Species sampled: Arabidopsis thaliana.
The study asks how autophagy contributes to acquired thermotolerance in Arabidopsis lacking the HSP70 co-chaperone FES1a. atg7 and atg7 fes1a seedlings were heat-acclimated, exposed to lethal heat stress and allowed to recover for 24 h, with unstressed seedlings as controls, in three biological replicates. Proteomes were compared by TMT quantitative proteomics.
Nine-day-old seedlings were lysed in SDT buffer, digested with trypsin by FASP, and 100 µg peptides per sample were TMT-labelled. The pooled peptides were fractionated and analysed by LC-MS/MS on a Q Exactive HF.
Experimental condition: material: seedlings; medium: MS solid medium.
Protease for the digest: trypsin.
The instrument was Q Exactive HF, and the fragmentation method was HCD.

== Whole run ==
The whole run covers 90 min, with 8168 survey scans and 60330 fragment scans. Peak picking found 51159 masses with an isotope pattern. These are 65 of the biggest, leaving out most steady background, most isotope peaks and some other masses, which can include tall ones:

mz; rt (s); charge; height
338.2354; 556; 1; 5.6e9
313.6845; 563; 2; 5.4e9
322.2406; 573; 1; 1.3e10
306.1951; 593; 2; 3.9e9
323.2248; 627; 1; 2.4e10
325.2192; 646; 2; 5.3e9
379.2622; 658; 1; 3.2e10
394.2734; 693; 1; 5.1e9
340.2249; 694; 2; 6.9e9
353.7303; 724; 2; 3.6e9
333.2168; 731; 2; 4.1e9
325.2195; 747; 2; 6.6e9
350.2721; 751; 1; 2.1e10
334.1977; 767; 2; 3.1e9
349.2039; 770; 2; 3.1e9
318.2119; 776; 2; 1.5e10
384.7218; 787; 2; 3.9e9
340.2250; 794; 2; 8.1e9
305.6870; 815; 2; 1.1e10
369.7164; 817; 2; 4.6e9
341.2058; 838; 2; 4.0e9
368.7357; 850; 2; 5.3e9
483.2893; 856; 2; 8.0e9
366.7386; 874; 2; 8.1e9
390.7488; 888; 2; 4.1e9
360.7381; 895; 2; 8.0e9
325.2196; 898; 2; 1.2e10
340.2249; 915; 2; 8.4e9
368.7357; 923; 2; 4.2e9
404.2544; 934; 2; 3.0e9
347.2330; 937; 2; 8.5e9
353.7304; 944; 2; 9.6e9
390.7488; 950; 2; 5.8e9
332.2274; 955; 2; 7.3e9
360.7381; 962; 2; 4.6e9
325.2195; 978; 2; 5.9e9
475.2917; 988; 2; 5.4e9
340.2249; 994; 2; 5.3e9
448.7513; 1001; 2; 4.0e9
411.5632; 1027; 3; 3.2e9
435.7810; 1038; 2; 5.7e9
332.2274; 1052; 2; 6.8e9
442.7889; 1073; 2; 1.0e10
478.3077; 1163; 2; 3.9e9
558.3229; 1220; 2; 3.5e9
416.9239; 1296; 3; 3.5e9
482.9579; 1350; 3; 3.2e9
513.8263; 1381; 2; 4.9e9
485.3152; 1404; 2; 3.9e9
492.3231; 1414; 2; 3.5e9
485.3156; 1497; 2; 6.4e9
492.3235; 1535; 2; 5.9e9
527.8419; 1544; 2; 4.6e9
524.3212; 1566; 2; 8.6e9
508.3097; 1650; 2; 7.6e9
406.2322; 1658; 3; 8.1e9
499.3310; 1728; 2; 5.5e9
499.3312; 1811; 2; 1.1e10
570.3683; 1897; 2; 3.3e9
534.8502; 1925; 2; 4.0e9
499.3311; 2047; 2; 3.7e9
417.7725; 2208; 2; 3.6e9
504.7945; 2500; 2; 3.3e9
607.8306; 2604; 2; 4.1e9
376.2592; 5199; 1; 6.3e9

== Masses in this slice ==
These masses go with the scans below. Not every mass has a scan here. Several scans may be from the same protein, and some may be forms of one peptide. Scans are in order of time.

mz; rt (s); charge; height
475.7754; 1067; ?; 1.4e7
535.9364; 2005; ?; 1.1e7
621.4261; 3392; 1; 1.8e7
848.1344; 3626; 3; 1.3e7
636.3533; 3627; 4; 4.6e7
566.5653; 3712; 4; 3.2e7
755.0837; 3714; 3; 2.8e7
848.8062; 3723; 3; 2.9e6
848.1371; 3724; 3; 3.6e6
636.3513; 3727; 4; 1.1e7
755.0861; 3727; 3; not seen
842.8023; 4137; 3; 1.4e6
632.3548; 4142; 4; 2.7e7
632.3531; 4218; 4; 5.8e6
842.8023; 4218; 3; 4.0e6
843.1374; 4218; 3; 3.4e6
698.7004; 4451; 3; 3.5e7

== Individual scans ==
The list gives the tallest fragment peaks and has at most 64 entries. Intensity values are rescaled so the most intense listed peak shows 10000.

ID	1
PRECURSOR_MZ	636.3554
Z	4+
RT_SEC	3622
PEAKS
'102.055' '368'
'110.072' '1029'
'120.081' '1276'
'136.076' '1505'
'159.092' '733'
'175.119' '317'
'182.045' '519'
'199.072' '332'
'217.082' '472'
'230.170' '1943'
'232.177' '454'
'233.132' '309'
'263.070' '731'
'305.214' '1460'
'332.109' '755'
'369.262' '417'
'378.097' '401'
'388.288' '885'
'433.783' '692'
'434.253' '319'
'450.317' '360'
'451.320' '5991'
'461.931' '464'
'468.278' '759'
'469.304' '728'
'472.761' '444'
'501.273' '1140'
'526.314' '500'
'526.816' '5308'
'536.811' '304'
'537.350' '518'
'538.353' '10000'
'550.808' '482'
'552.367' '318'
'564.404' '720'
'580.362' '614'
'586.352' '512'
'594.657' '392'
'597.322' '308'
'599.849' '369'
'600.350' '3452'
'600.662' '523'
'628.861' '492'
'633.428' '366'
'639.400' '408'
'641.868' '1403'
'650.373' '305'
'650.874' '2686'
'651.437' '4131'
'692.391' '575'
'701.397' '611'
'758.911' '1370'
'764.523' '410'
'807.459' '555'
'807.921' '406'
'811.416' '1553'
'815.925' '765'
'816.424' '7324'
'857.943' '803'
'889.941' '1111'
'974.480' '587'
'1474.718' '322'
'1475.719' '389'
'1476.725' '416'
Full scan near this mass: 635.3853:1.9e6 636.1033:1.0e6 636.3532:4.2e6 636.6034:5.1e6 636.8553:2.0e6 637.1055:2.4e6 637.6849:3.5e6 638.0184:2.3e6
Proposed peptide: [+304.2071]-K[+304.2071]EADFTTDDM[+15.9949]ILSK[+304.2071]
Est. probability: 0.99
Source protein: Chloroplast stem-loop binding protein of 41 kDa b, chloroplastic (CSP41B, Q9SA52)
What each peak is: immonium E = 102.055; immonium F = 120.081; internal-TD-H2O = 199.072; internal-TD = 217.082; internal-DM[+15.9949] = 263.070; tag ion = 305.214; internal-TDD = 332.109; b1^2 = 369.262; internal-DDM[+15.9949] = 378.097; b2^2 = 433.783; y1 = 451.320; b3^2 = 469.304; b4^2 = 526.816; y2 = 538.353; b5^2 = 600.350; y3-H2O = 633.428; b6-H2O^2 = 641.868; b6^2 = 650.874; y3 = 651.437; b7-H2O^2 = 692.391; b7^2 = 701.397; b8^2 = 758.911; y4 = 764.523; b9^2 = 816.424; b10^2 = 889.941

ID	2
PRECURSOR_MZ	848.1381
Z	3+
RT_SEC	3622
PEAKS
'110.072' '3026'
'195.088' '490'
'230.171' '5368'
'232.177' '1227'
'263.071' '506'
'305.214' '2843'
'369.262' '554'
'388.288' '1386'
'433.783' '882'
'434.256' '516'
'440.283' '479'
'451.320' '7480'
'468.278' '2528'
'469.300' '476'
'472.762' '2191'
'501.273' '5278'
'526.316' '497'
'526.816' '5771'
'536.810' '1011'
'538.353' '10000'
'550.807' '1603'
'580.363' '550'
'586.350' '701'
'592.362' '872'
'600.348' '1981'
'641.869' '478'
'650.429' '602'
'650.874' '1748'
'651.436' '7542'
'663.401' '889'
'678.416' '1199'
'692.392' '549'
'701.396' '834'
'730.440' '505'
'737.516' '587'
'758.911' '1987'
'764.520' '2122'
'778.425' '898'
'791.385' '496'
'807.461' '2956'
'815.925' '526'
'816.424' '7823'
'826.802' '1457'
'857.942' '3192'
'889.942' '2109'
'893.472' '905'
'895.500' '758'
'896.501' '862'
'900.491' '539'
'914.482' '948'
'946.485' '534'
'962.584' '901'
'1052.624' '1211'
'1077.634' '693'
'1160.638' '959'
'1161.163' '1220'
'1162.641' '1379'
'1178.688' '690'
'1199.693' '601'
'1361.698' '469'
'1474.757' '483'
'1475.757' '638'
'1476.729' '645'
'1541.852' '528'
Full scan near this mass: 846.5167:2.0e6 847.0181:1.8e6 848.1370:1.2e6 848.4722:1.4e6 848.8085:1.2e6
Same neutral mass as scan 1, at another charge and at about the same time. Recurring here: scan 1's b7^2, b8^2, b9^2, b10^2, y1, y2, y3 and y4.
Proposed peptide: [+304.2071]-K[+304.2071]EADFTTDDM[+15.9949]ILSK[+304.2071]
Est. probability: 0.99
Source protein: Chloroplast stem-loop binding protein of 41 kDa b, chloroplastic (CSP41B, Q9SA52)
What each peak is: internal-DM[+15.9949] = 263.071; tag ion = 305.214; b1^2 = 369.262; b2^2 = 433.783; y1 = 451.320; b3^2 = 469.300; b4^2 = 526.816; y2 = 538.353; b5^2 = 600.348; b6-H2O^2 = 641.869; b6^2 = 650.874; y3 = 651.436; b7-H2O^2 = 692.392; b7^2 = 701.396; b1 = 737.516; b8^2 = 758.911; y4 = 764.520; b9^2 = 816.424; precursor-CH4SO^3 = 826.802; b10^2 = 889.942; b11^2 = 946.485; y6-CH4SO = 962.584; b4 = 1052.624; b5 = 1199.693

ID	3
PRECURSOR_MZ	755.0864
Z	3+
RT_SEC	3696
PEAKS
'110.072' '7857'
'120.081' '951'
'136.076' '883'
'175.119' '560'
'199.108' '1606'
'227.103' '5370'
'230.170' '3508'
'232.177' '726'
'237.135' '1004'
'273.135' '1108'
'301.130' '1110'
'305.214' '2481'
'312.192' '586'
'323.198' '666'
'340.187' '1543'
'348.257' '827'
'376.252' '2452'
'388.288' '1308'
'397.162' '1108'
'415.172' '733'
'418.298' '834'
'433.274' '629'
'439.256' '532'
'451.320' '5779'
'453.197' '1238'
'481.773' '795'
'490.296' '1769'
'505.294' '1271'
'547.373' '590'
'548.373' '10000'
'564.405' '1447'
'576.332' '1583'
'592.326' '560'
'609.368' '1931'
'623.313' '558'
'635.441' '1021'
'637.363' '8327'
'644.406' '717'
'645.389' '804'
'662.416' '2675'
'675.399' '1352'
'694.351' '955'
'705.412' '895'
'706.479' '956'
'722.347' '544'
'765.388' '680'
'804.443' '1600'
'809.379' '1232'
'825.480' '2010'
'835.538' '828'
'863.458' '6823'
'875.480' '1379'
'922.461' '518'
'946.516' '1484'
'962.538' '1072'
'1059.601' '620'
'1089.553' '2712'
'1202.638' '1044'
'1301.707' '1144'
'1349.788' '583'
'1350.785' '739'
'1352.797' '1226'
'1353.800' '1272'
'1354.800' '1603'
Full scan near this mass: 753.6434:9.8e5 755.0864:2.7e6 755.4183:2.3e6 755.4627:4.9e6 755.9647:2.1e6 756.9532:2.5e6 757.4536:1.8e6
Proposed peptide: [+304.2071]-AGGFPEPEIVHYNPK[+304.2071]
Est. probability: 0.99
Source protein: Chloroplast stem-loop binding protein of 41 kDa b, chloroplastic (CSP41B, Q9SA52)
What each peak is: immonium H = 110.072; immonium F = 120.081; immonium Y = 136.076; internal-PE-CO = 199.108; internal-PE = 227.103; internal-VH = 237.135; internal-HY-CO = 273.135; internal-HY = 301.130; tag ion = 305.214; y3-NH3^2 = 323.198; internal-PEI = 340.187; a1 = 348.257; b1 = 376.252; internal-HYN = 415.172; b2 = 433.274; internal-PEIV = 439.256; y1 = 451.320; internal-PEPE = 453.197; y5^2 = 481.773; b3 = 490.296; y2 = 548.373; a4 = 609.368; b4 = 637.363; y3-H2O = 644.406; y3-NH3 = 645.389; y3 = 662.416; y4 = 825.480; b6 = 863.458; y5 = 962.538; b8 = 1089.553; b9 = 1202.638; b10 = 1301.707
Probably co-isolated: [+304.2071]-AEAVEAALK[+304.2071], charge 2, m/z 755.46; its peaks: b2 = 505.294; y2 = 564.405; b3 = 576.332; y3 = 635.441; b4 = 675.399; y4 = 706.479; b5 = 804.443; b6 = 875.480; b7 = 946.516; b8 = 1059.601

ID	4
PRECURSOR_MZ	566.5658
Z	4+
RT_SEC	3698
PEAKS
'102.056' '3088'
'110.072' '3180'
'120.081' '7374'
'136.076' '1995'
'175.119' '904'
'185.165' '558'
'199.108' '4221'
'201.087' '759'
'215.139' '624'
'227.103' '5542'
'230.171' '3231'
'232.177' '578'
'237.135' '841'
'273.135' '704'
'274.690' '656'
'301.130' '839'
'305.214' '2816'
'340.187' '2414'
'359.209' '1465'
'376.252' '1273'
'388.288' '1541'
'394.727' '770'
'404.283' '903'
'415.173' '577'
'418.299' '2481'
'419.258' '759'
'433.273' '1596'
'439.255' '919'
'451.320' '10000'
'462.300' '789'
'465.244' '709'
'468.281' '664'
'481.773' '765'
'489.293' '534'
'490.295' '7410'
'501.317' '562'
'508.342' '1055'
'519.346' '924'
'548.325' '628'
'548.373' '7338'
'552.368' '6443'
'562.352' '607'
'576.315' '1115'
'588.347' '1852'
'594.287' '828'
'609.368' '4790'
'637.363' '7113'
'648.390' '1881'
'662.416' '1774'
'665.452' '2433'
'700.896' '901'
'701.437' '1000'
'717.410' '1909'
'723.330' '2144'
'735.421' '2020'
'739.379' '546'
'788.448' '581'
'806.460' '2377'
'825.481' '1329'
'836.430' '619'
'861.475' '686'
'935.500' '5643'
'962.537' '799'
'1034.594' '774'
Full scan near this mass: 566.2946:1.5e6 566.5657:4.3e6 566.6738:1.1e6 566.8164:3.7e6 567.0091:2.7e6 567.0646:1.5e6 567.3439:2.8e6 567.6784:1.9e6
Same neutral mass as scan 3, in a different charge state and at about the same time. Shared peaks include that scan's b3, b4, y1, y2, y3, y4, y5 and y5^2.
Proposed peptide: [+304.2071]-AGGFPEPEIVHYNPK[+304.2071]
Est. probability: 0.99
Source protein: Chloroplast stem-loop binding protein of 41 kDa b, chloroplastic (CSP41B, Q9SA52)
What each peak is: immonium E = 102.056; immonium H = 110.072; immonium F = 120.081; immonium Y = 136.076; internal-PE-CO = 199.108; internal-PE = 227.103; internal-VH = 237.135; internal-HY-CO = 273.135; y2^2 = 274.690; internal-HY = 301.130; tag ion = 305.214; internal-PEI = 340.187; b1 = 376.252; internal-HYN = 415.173; b2 = 433.273; internal-PEIV = 439.255; y1 = 451.320; a3 = 462.300; y5^2 = 481.773; b3 = 490.295; y2 = 548.373; internal-PEIVH = 576.315; a4 = 609.368; b4 = 637.363; y3 = 662.416; y9^2 = 700.896; internal-PEIVHY = 739.379; y4 = 825.481; y14-H2O^2 = 935.500; y5 = 962.537

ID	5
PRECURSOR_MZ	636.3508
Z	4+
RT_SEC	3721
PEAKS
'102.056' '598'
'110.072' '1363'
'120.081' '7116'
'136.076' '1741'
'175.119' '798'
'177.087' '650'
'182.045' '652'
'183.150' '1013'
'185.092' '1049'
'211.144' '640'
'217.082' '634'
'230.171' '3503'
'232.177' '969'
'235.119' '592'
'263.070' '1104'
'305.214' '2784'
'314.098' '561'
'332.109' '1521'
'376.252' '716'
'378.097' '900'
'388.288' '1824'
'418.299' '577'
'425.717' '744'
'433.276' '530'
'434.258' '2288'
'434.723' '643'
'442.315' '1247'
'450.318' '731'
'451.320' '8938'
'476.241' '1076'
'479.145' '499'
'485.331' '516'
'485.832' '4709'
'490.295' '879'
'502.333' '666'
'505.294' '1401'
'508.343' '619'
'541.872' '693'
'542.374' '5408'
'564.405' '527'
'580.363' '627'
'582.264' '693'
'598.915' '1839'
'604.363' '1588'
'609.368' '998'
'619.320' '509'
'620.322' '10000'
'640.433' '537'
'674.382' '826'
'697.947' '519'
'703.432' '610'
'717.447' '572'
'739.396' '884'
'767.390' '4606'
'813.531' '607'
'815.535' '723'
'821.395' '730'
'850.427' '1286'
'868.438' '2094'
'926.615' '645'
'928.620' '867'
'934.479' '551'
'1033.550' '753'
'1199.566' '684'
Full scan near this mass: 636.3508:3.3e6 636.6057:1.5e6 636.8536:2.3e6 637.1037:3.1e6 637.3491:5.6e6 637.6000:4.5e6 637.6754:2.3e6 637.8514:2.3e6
Proposed peptide: [+304.2071]-EADFTTDDM[+15.9949]ILSK[+304.2071]K[+304.2071]
Est. probability: 0.99
Source protein: Chloroplast stem-loop binding protein of 41 kDa b, chloroplastic (CSP41B, Q9SA52)
What each peak is: immonium E = 102.056; immonium F = 120.081; internal-TD = 217.082; internal-DM[+15.9949] = 263.070; tag ion = 305.214; internal-TDD-H2O = 314.098; internal-TDD = 332.109; internal-DDM[+15.9949] = 378.097; b1 = 434.258; y2^2 = 442.315; y1 = 451.320; internal-TDDM[+15.9949] = 479.145; y3^2 = 485.832; b2 = 505.294; y4^2 = 542.374; y5^2 = 598.915; b3 = 620.322; a4 = 739.396; b4 = 767.390; b5-H2O = 850.427; b5 = 868.438

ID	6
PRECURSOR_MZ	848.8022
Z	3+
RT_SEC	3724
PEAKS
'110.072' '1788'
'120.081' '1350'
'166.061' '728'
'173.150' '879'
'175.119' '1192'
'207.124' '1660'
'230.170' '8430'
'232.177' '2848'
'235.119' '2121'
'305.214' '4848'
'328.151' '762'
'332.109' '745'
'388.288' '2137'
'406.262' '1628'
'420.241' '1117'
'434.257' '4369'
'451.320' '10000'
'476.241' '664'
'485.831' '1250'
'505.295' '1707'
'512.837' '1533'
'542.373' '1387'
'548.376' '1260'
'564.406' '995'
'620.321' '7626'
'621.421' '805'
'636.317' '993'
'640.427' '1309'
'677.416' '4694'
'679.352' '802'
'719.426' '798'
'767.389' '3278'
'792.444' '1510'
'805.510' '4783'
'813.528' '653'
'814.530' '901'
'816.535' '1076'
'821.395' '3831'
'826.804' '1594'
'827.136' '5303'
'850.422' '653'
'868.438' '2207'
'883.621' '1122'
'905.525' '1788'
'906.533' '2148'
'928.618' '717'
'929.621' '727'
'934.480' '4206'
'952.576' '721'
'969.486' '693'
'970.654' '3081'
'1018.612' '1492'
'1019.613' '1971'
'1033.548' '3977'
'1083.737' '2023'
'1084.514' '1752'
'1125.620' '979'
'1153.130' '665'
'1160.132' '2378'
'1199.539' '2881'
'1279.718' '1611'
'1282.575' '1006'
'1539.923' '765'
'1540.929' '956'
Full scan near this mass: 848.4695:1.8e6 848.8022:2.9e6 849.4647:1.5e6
Proposed peptide: [+304.2071]-EADFTTDDM[+15.9949]ILSK[+304.2071]K[+304.2071] at M+2
Est. probability: 0.99
Source protein: Chloroplast stem-loop binding protein of 41 kDa b, chloroplastic (CSP41B, Q9SA52)
What each peak is: immonium F = 120.081; tag ion = 305.214; internal-TDD = 332.109; a1 = 406.262; b1 = 434.257; y1 = 451.320; y3^2 = 485.831; b2 = 505.295; y4^2 = 542.373; b3 = 620.321; b4 = 767.389; precursor-CH4SO^3 = 826.804; precursor-CH4SO^3 M+1 = 827.136; b5-H2O = 850.422; b5 = 868.438; y2 = 883.621; b6 = 969.486; y3 = 970.654; y4 = 1083.737; b7 = 1084.514; b8 = 1199.539; b9-CH4SO = 1282.575

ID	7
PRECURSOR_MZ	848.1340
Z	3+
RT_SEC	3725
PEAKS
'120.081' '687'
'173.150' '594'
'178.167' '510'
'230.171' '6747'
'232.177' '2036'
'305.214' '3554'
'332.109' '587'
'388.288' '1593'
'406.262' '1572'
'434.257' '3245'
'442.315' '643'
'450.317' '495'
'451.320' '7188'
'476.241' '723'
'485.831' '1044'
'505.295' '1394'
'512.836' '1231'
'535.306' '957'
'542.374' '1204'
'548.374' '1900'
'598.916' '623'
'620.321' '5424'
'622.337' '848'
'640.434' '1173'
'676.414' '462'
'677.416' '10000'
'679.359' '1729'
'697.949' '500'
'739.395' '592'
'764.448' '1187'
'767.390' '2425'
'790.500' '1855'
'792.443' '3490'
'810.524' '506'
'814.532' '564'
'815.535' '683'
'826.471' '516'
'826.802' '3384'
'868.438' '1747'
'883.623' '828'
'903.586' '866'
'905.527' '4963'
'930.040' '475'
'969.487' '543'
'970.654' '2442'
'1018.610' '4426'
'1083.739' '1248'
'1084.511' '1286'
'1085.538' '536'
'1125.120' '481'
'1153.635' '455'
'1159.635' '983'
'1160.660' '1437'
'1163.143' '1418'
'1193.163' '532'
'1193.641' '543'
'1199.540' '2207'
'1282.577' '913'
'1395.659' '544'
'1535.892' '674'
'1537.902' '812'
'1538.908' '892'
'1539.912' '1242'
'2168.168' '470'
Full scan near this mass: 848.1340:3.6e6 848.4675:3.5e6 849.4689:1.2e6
Same neutral mass as scan 5, at another charge and at about the same time. The peaks in common include that scan's b3, b4, b5, y1, y2^2, y3^2, y4^2 and y5^2.
Proposed peptide: [+304.2071]-EADFTTDDM[+15.9949]ILSK[+304.2071]K[+304.2071]
Est. probability: 0.99
Source protein: Chloroplast stem-loop binding protein of 41 kDa b, chloroplastic (CSP41B, Q9SA52)
What each peak is: immonium F = 120.081; tag ion = 305.214; internal-TDD = 332.109; a1 = 406.262; b1 = 434.257; y2^2 = 442.315; y1 = 451.320; y3^2 = 485.831; b2 = 505.295; y4^2 = 542.374; y5^2 = 598.916; b3 = 620.321; a4 = 739.395; b4 = 767.390; precursor-CH4SO^3 = 826.802; b5 = 868.438; y2 = 883.623; b6 = 969.487; y3 = 970.654; y4 = 1083.739; b7 = 1084.511; b8 = 1199.540; b9-CH4SO = 1282.577; b10-CH4SO = 1395.659
Probably co-isolated: [+304.2071]-TESGILLPEK[+304.2071], charge 2, m/z 848.01; its peaks: b2 = 535.306; b3 = 622.337; y3 = 677.416; b4 = 679.359; y4 = 790.500; b5 = 792.443; y5 = 903.586; b6 = 905.527; b7 = 1018.610

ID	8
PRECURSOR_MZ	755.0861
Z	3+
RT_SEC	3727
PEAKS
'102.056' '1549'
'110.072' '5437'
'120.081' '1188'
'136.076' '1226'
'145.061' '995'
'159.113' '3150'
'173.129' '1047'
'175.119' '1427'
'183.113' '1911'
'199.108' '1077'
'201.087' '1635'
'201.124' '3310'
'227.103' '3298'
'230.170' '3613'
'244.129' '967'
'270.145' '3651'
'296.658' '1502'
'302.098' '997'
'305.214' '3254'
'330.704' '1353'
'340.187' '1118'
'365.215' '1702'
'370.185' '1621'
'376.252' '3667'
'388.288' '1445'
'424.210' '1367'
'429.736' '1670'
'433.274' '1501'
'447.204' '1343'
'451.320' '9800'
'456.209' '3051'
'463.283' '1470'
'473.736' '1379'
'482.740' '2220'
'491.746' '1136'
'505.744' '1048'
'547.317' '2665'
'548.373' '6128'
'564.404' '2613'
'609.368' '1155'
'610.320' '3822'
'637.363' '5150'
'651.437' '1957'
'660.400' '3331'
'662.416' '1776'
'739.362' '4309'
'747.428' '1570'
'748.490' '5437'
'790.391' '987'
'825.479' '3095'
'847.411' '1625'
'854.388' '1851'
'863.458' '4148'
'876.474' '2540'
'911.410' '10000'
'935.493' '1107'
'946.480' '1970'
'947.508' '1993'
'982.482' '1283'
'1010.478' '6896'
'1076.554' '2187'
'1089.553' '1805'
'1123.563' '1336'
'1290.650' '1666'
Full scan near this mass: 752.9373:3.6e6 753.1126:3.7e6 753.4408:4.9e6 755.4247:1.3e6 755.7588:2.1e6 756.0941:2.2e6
The same precursor as scan 3. Shared peaks include that scan's b2, b4, b6, b8, y1, y2, y3 and y4.
Proposed peptide: [+304.2071]-AGGFPEPEIVHYNPK[+304.2071]
Est. probability: 0.99
Source protein: Chloroplast stem-loop binding protein of 41 kDa b, chloroplastic (CSP41B, Q9SA52)
What each peak is: immonium E = 102.056; immonium H = 110.072; immonium F = 120.081; immonium Y = 136.076; tag ion = 305.214; internal-PEI = 340.187; b1 = 376.252; b2 = 433.274; y1 = 451.320; y2 = 548.373; a4 = 609.368; b4 = 637.363; y3 = 662.416; y4 = 825.479; b6 = 863.458; y14-H2O^2 = 935.493; b8 = 1089.553

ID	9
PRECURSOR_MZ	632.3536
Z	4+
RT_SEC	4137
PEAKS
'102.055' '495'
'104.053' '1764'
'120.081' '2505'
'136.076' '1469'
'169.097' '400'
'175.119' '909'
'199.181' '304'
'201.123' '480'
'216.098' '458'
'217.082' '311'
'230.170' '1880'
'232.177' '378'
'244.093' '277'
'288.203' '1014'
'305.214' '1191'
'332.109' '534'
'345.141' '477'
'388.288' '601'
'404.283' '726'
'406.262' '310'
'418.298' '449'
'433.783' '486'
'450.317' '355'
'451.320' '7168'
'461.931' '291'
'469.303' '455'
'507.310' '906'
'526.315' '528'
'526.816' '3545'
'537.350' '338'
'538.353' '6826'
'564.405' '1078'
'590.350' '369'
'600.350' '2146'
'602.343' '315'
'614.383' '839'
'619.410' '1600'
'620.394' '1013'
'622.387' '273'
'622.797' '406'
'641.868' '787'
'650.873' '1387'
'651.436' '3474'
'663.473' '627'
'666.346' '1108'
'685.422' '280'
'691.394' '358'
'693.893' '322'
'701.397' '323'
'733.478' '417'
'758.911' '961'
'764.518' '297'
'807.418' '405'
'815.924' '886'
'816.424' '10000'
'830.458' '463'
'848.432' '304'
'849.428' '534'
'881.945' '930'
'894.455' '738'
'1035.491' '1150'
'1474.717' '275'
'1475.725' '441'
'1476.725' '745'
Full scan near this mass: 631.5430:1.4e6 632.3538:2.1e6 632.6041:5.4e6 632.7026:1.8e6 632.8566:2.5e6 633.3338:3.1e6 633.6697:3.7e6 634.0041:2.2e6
Compared with scan 2, the neutral mass is about 16.01 Da lighter. Shared peaks include that scan's b6^2, b7^2, b8^2, b9^2, y1, y2, y3 and y4. Moved by the same mass, divided by the ion's charge: that scan's b10^2 to 881.945.
Proposed peptide: [+304.2071]-K[+304.2071]EADFTTDDMILSK[+304.2071]
Est. probability: 0.99
Source protein: Chloroplast stem-loop binding protein of 41 kDa b, chloroplastic (CSP41B, Q9SA52)
What each peak is: immonium E = 102.055; immonium M = 104.053; immonium F = 120.081; internal-LS = 201.123; internal-TD = 217.082; tag ion = 305.214; internal-TDD = 332.109; b2^2 = 433.783; y1 = 451.320; b3^2 = 469.303; b4^2 = 526.816; y2 = 538.353; b5^2 = 600.350; b6-H2O^2 = 641.868; b6^2 = 650.873; y3 = 651.436; b7^2 = 701.397; b8^2 = 758.911; y4 = 764.518; b9-H2O^2 = 807.418; b9^2 = 816.424; b10^2 = 881.945
Probably co-isolated: [+304.2071]-LGDSGDADVVVLK[+304.2071], charge 3, m/z 632.70; its peaks: y2 = 564.405; b3 = 590.350; y3 = 663.473; b6 = 849.428; b8 = 1035.491

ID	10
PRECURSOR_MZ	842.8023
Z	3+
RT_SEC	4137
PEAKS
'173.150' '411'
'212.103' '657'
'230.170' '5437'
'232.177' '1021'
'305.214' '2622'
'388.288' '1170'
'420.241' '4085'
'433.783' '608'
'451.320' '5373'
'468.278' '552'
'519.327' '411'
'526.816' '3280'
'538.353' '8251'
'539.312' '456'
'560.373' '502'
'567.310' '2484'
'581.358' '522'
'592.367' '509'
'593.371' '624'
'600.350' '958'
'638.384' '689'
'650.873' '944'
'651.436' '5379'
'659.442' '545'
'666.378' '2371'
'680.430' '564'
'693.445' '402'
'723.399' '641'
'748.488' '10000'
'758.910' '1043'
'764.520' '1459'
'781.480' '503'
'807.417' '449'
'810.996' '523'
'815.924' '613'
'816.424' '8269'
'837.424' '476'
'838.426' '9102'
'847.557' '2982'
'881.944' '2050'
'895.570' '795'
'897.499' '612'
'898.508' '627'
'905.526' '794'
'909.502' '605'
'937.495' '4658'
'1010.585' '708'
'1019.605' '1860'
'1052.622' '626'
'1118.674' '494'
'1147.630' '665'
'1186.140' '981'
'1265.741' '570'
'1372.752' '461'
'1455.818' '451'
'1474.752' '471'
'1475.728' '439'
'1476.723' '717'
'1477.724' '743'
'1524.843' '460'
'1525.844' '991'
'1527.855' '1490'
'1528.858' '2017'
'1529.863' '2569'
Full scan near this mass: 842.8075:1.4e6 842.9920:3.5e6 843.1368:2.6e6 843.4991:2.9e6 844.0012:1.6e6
The same neutral mass as scan 9, at another charge and at about the same time. The peaks in common include that scan's b6^2, b8^2, b9^2, b10^2, y1, y2, y3 and y4.
Proposed peptide: [+304.2071]-K[+304.2071]EADFTTDDMILSK[+304.2071]
Est. probability: 0.99
Source protein: Chloroplast stem-loop binding protein of 41 kDa b, chloroplastic (CSP41B, Q9SA52)
What each peak is: tag ion = 305.214; b2^2 = 433.783; y1 = 451.320; b4^2 = 526.816; y2 = 538.353; b5^2 = 600.350; b6^2 = 650.873; y3 = 651.436; b8^2 = 758.910; y4 = 764.520; b9-H2O^2 = 807.417; b9^2 = 816.424; b10^2 = 881.944; y6 = 1010.585; b4 = 1052.622

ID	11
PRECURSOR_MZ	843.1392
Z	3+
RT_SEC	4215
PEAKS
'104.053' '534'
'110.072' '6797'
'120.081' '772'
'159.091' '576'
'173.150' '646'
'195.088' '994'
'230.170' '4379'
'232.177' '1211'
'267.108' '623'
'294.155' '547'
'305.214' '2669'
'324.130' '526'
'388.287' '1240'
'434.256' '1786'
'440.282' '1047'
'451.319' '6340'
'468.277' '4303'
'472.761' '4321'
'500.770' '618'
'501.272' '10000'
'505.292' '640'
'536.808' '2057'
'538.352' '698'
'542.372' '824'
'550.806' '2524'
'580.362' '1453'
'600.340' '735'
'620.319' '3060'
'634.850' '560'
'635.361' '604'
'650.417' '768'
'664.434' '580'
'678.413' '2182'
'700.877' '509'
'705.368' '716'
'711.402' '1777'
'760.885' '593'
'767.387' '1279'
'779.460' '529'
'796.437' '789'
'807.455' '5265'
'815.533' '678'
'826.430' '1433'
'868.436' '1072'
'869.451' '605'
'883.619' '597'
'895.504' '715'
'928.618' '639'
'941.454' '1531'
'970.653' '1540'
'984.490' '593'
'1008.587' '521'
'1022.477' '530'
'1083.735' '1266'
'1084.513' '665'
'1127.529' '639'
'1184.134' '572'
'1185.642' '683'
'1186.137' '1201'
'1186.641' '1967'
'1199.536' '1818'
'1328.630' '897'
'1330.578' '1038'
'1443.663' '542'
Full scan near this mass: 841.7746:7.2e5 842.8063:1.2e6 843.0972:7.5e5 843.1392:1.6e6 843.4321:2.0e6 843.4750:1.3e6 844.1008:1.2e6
Proposed peptide: [+304.2071]-EADFTTDDMILSK[+304.2071]K[+304.2071] at M+1
Est. probability: 0.99
Source protein: Chloroplast stem-loop binding protein of 41 kDa b, chloroplastic (CSP41B, Q9SA52)
What each peak is: immonium M = 104.053; immonium F = 120.081; tag ion = 305.214; b1 = 434.256; y1 = 451.319; b2 = 505.292; y4^2 = 542.372; b3 = 620.319; y6^2 = 664.434; b4 = 767.387; y8^2 = 779.460; b5 = 868.436; y2 = 883.619; y3 = 970.653; y4 = 1083.735; b7 = 1084.513; b8 = 1199.536; b9 = 1330.578; b10 = 1443.663

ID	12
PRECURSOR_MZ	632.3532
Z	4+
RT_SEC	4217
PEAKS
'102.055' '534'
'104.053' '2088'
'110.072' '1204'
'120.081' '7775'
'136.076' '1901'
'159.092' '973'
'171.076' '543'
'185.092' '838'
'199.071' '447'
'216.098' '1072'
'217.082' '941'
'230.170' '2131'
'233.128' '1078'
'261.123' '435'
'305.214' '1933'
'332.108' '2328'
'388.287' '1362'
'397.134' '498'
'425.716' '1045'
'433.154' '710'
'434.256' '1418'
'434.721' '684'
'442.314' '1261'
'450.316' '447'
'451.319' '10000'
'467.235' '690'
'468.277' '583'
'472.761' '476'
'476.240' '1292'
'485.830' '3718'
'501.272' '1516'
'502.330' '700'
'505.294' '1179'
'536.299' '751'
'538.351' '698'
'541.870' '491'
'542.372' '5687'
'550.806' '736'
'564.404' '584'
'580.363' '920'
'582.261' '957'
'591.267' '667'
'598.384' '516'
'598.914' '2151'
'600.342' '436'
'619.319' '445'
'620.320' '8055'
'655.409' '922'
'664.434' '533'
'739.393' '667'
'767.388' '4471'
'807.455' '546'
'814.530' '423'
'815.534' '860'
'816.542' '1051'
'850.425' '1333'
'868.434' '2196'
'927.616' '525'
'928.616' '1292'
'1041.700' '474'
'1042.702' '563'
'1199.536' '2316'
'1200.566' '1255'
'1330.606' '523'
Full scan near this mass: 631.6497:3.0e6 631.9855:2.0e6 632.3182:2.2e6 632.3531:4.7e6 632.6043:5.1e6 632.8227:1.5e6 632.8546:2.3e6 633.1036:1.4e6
Compared with scan 5, this peptide measures about 15.99 Da lighter. Recurring here: scan 5's b3, b4, b5, y1, y2^2, y3^2, y4^2 and y5^2.
Proposed peptide: [+304.2071]-EADFTTDDMILSK[+304.2071]K[+304.2071]
Est. probability: 0.99
Source protein: Chloroplast stem-loop binding protein of 41 kDa b, chloroplastic (CSP41B, Q9SA52)
What each peak is: immonium E = 102.055; immonium M = 104.053; immonium F = 120.081; internal-TD-H2O = 199.071; internal-TD = 217.082; tag ion = 305.214; internal-TDD = 332.108; internal-TTDD = 433.154; b1 = 434.256; y2^2 = 442.314; y1 = 451.319; y3^2 = 485.830; b2 = 505.294; y4^2 = 542.372; y5^2 = 598.914; b3 = 620.320; y6^2 = 664.434; a4 = 739.393; b4 = 767.388; b5-H2O = 850.425; b5 = 868.434; b8 = 1199.536

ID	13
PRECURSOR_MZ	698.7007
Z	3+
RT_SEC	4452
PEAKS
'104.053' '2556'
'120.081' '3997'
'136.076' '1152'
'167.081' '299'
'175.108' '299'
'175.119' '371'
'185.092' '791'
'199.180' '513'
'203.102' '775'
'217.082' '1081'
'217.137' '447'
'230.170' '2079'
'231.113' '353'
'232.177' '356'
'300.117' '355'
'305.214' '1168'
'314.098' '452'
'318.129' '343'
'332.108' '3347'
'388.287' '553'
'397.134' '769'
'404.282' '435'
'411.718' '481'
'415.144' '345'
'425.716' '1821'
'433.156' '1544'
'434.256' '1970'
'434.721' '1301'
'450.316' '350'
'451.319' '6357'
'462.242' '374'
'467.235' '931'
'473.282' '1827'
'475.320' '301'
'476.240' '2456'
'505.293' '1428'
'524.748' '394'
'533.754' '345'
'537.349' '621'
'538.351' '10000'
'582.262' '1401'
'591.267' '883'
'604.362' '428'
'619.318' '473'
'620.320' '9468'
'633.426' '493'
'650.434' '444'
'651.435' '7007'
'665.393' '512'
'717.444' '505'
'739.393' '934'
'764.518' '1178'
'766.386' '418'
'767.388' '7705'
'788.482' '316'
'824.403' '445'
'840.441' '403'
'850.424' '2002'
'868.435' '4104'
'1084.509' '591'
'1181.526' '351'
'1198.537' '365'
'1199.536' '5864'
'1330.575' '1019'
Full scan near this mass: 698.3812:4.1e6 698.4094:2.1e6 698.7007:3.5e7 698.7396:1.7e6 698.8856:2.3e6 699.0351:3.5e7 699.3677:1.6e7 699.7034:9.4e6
Against scan 12, the neutral mass is about 432.30 Da lighter. Recurring here: that scan's b1, b2, b3, b4, b5, b8 and y1.
Proposed peptide: [+304.2071]-EADFTTDDMILSK[+304.2071]
Est. probability: 0.99
Source protein: Chloroplast stem-loop binding protein of 41 kDa b, chloroplastic (CSP41B, Q9SA52)
What each peak is: immonium M = 104.053; immonium F = 120.081; internal-TT-CO = 175.108; internal-TT-H2O = 185.092; internal-TT = 203.102; internal-TD = 217.082; internal-TTD-H2O = 300.117; tag ion = 305.214; internal-TDD-H2O = 314.098; internal-TTD = 318.129; internal-TDD = 332.108; internal-TTDD = 433.156; b1 = 434.256; y1 = 451.319; b2 = 505.293; y2 = 538.351; b3 = 620.320; y3-H2O = 633.426; y3 = 651.435; a4 = 739.393; y4 = 764.518; b4 = 767.388; a5 = 840.441; b5-H2O = 850.424; b5 = 868.435; b7 = 1084.509; b8-H2O = 1181.526; b8 = 1199.536; b9 = 1330.575

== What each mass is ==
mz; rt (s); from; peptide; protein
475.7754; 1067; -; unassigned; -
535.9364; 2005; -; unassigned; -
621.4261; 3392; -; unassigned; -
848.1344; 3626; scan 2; [+304.2071]-K[+304.2071]EADFTTDDM[+15.9949]ILSK[+304.2071]; CSP41B
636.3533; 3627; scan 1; [+304.2071]-K[+304.2071]EADFTTDDM[+15.9949]ILSK[+304.2071]; CSP41B
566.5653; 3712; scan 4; [+304.2071]-AGGFPEPEIVHYNPK[+304.2071]; CSP41B
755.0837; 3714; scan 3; [+304.2071]-AGGFPEPEIVHYNPK[+304.2071]; CSP41B
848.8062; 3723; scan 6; [+304.2071]-EADFTTDDM[+15.9949]ILSK[+304.2071]K[+304.2071] at M+2; CSP41B
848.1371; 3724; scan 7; [+304.2071]-EADFTTDDM[+15.9949]ILSK[+304.2071]K[+304.2071]; CSP41B
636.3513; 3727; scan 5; [+304.2071]-EADFTTDDM[+15.9949]ILSK[+304.2071]K[+304.2071]; CSP41B
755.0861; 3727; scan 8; [+304.2071]-AGGFPEPEIVHYNPK[+304.2071]; CSP41B
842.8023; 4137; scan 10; [+304.2071]-K[+304.2071]EADFTTDDMILSK[+304.2071]; CSP41B
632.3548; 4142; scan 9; [+304.2071]-K[+304.2071]EADFTTDDMILSK[+304.2071]; CSP41B
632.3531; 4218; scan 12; [+304.2071]-EADFTTDDMILSK[+304.2071]K[+304.2071]; CSP41B
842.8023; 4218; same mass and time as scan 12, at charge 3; [+304.2071]-EADFTTDDMILSK[+304.2071]K[+304.2071]; CSP41B
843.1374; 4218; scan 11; [+304.2071]-EADFTTDDMILSK[+304.2071]K[+304.2071] at M+1; CSP41B
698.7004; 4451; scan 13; [+304.2071]-EADFTTDDMILSK[+304.2071]; CSP41B

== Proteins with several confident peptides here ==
- Scans 1, 2, 3, 4, 5, 6, 7, 8, 9, 10, 11, 12 and 13: 4 peptides of Chloroplast stem-loop binding protein of 41 kDa b, chloroplastic (CSP41B, Q9SA52). These scans cover residues 291-305 and 360-374 of its 378 residues.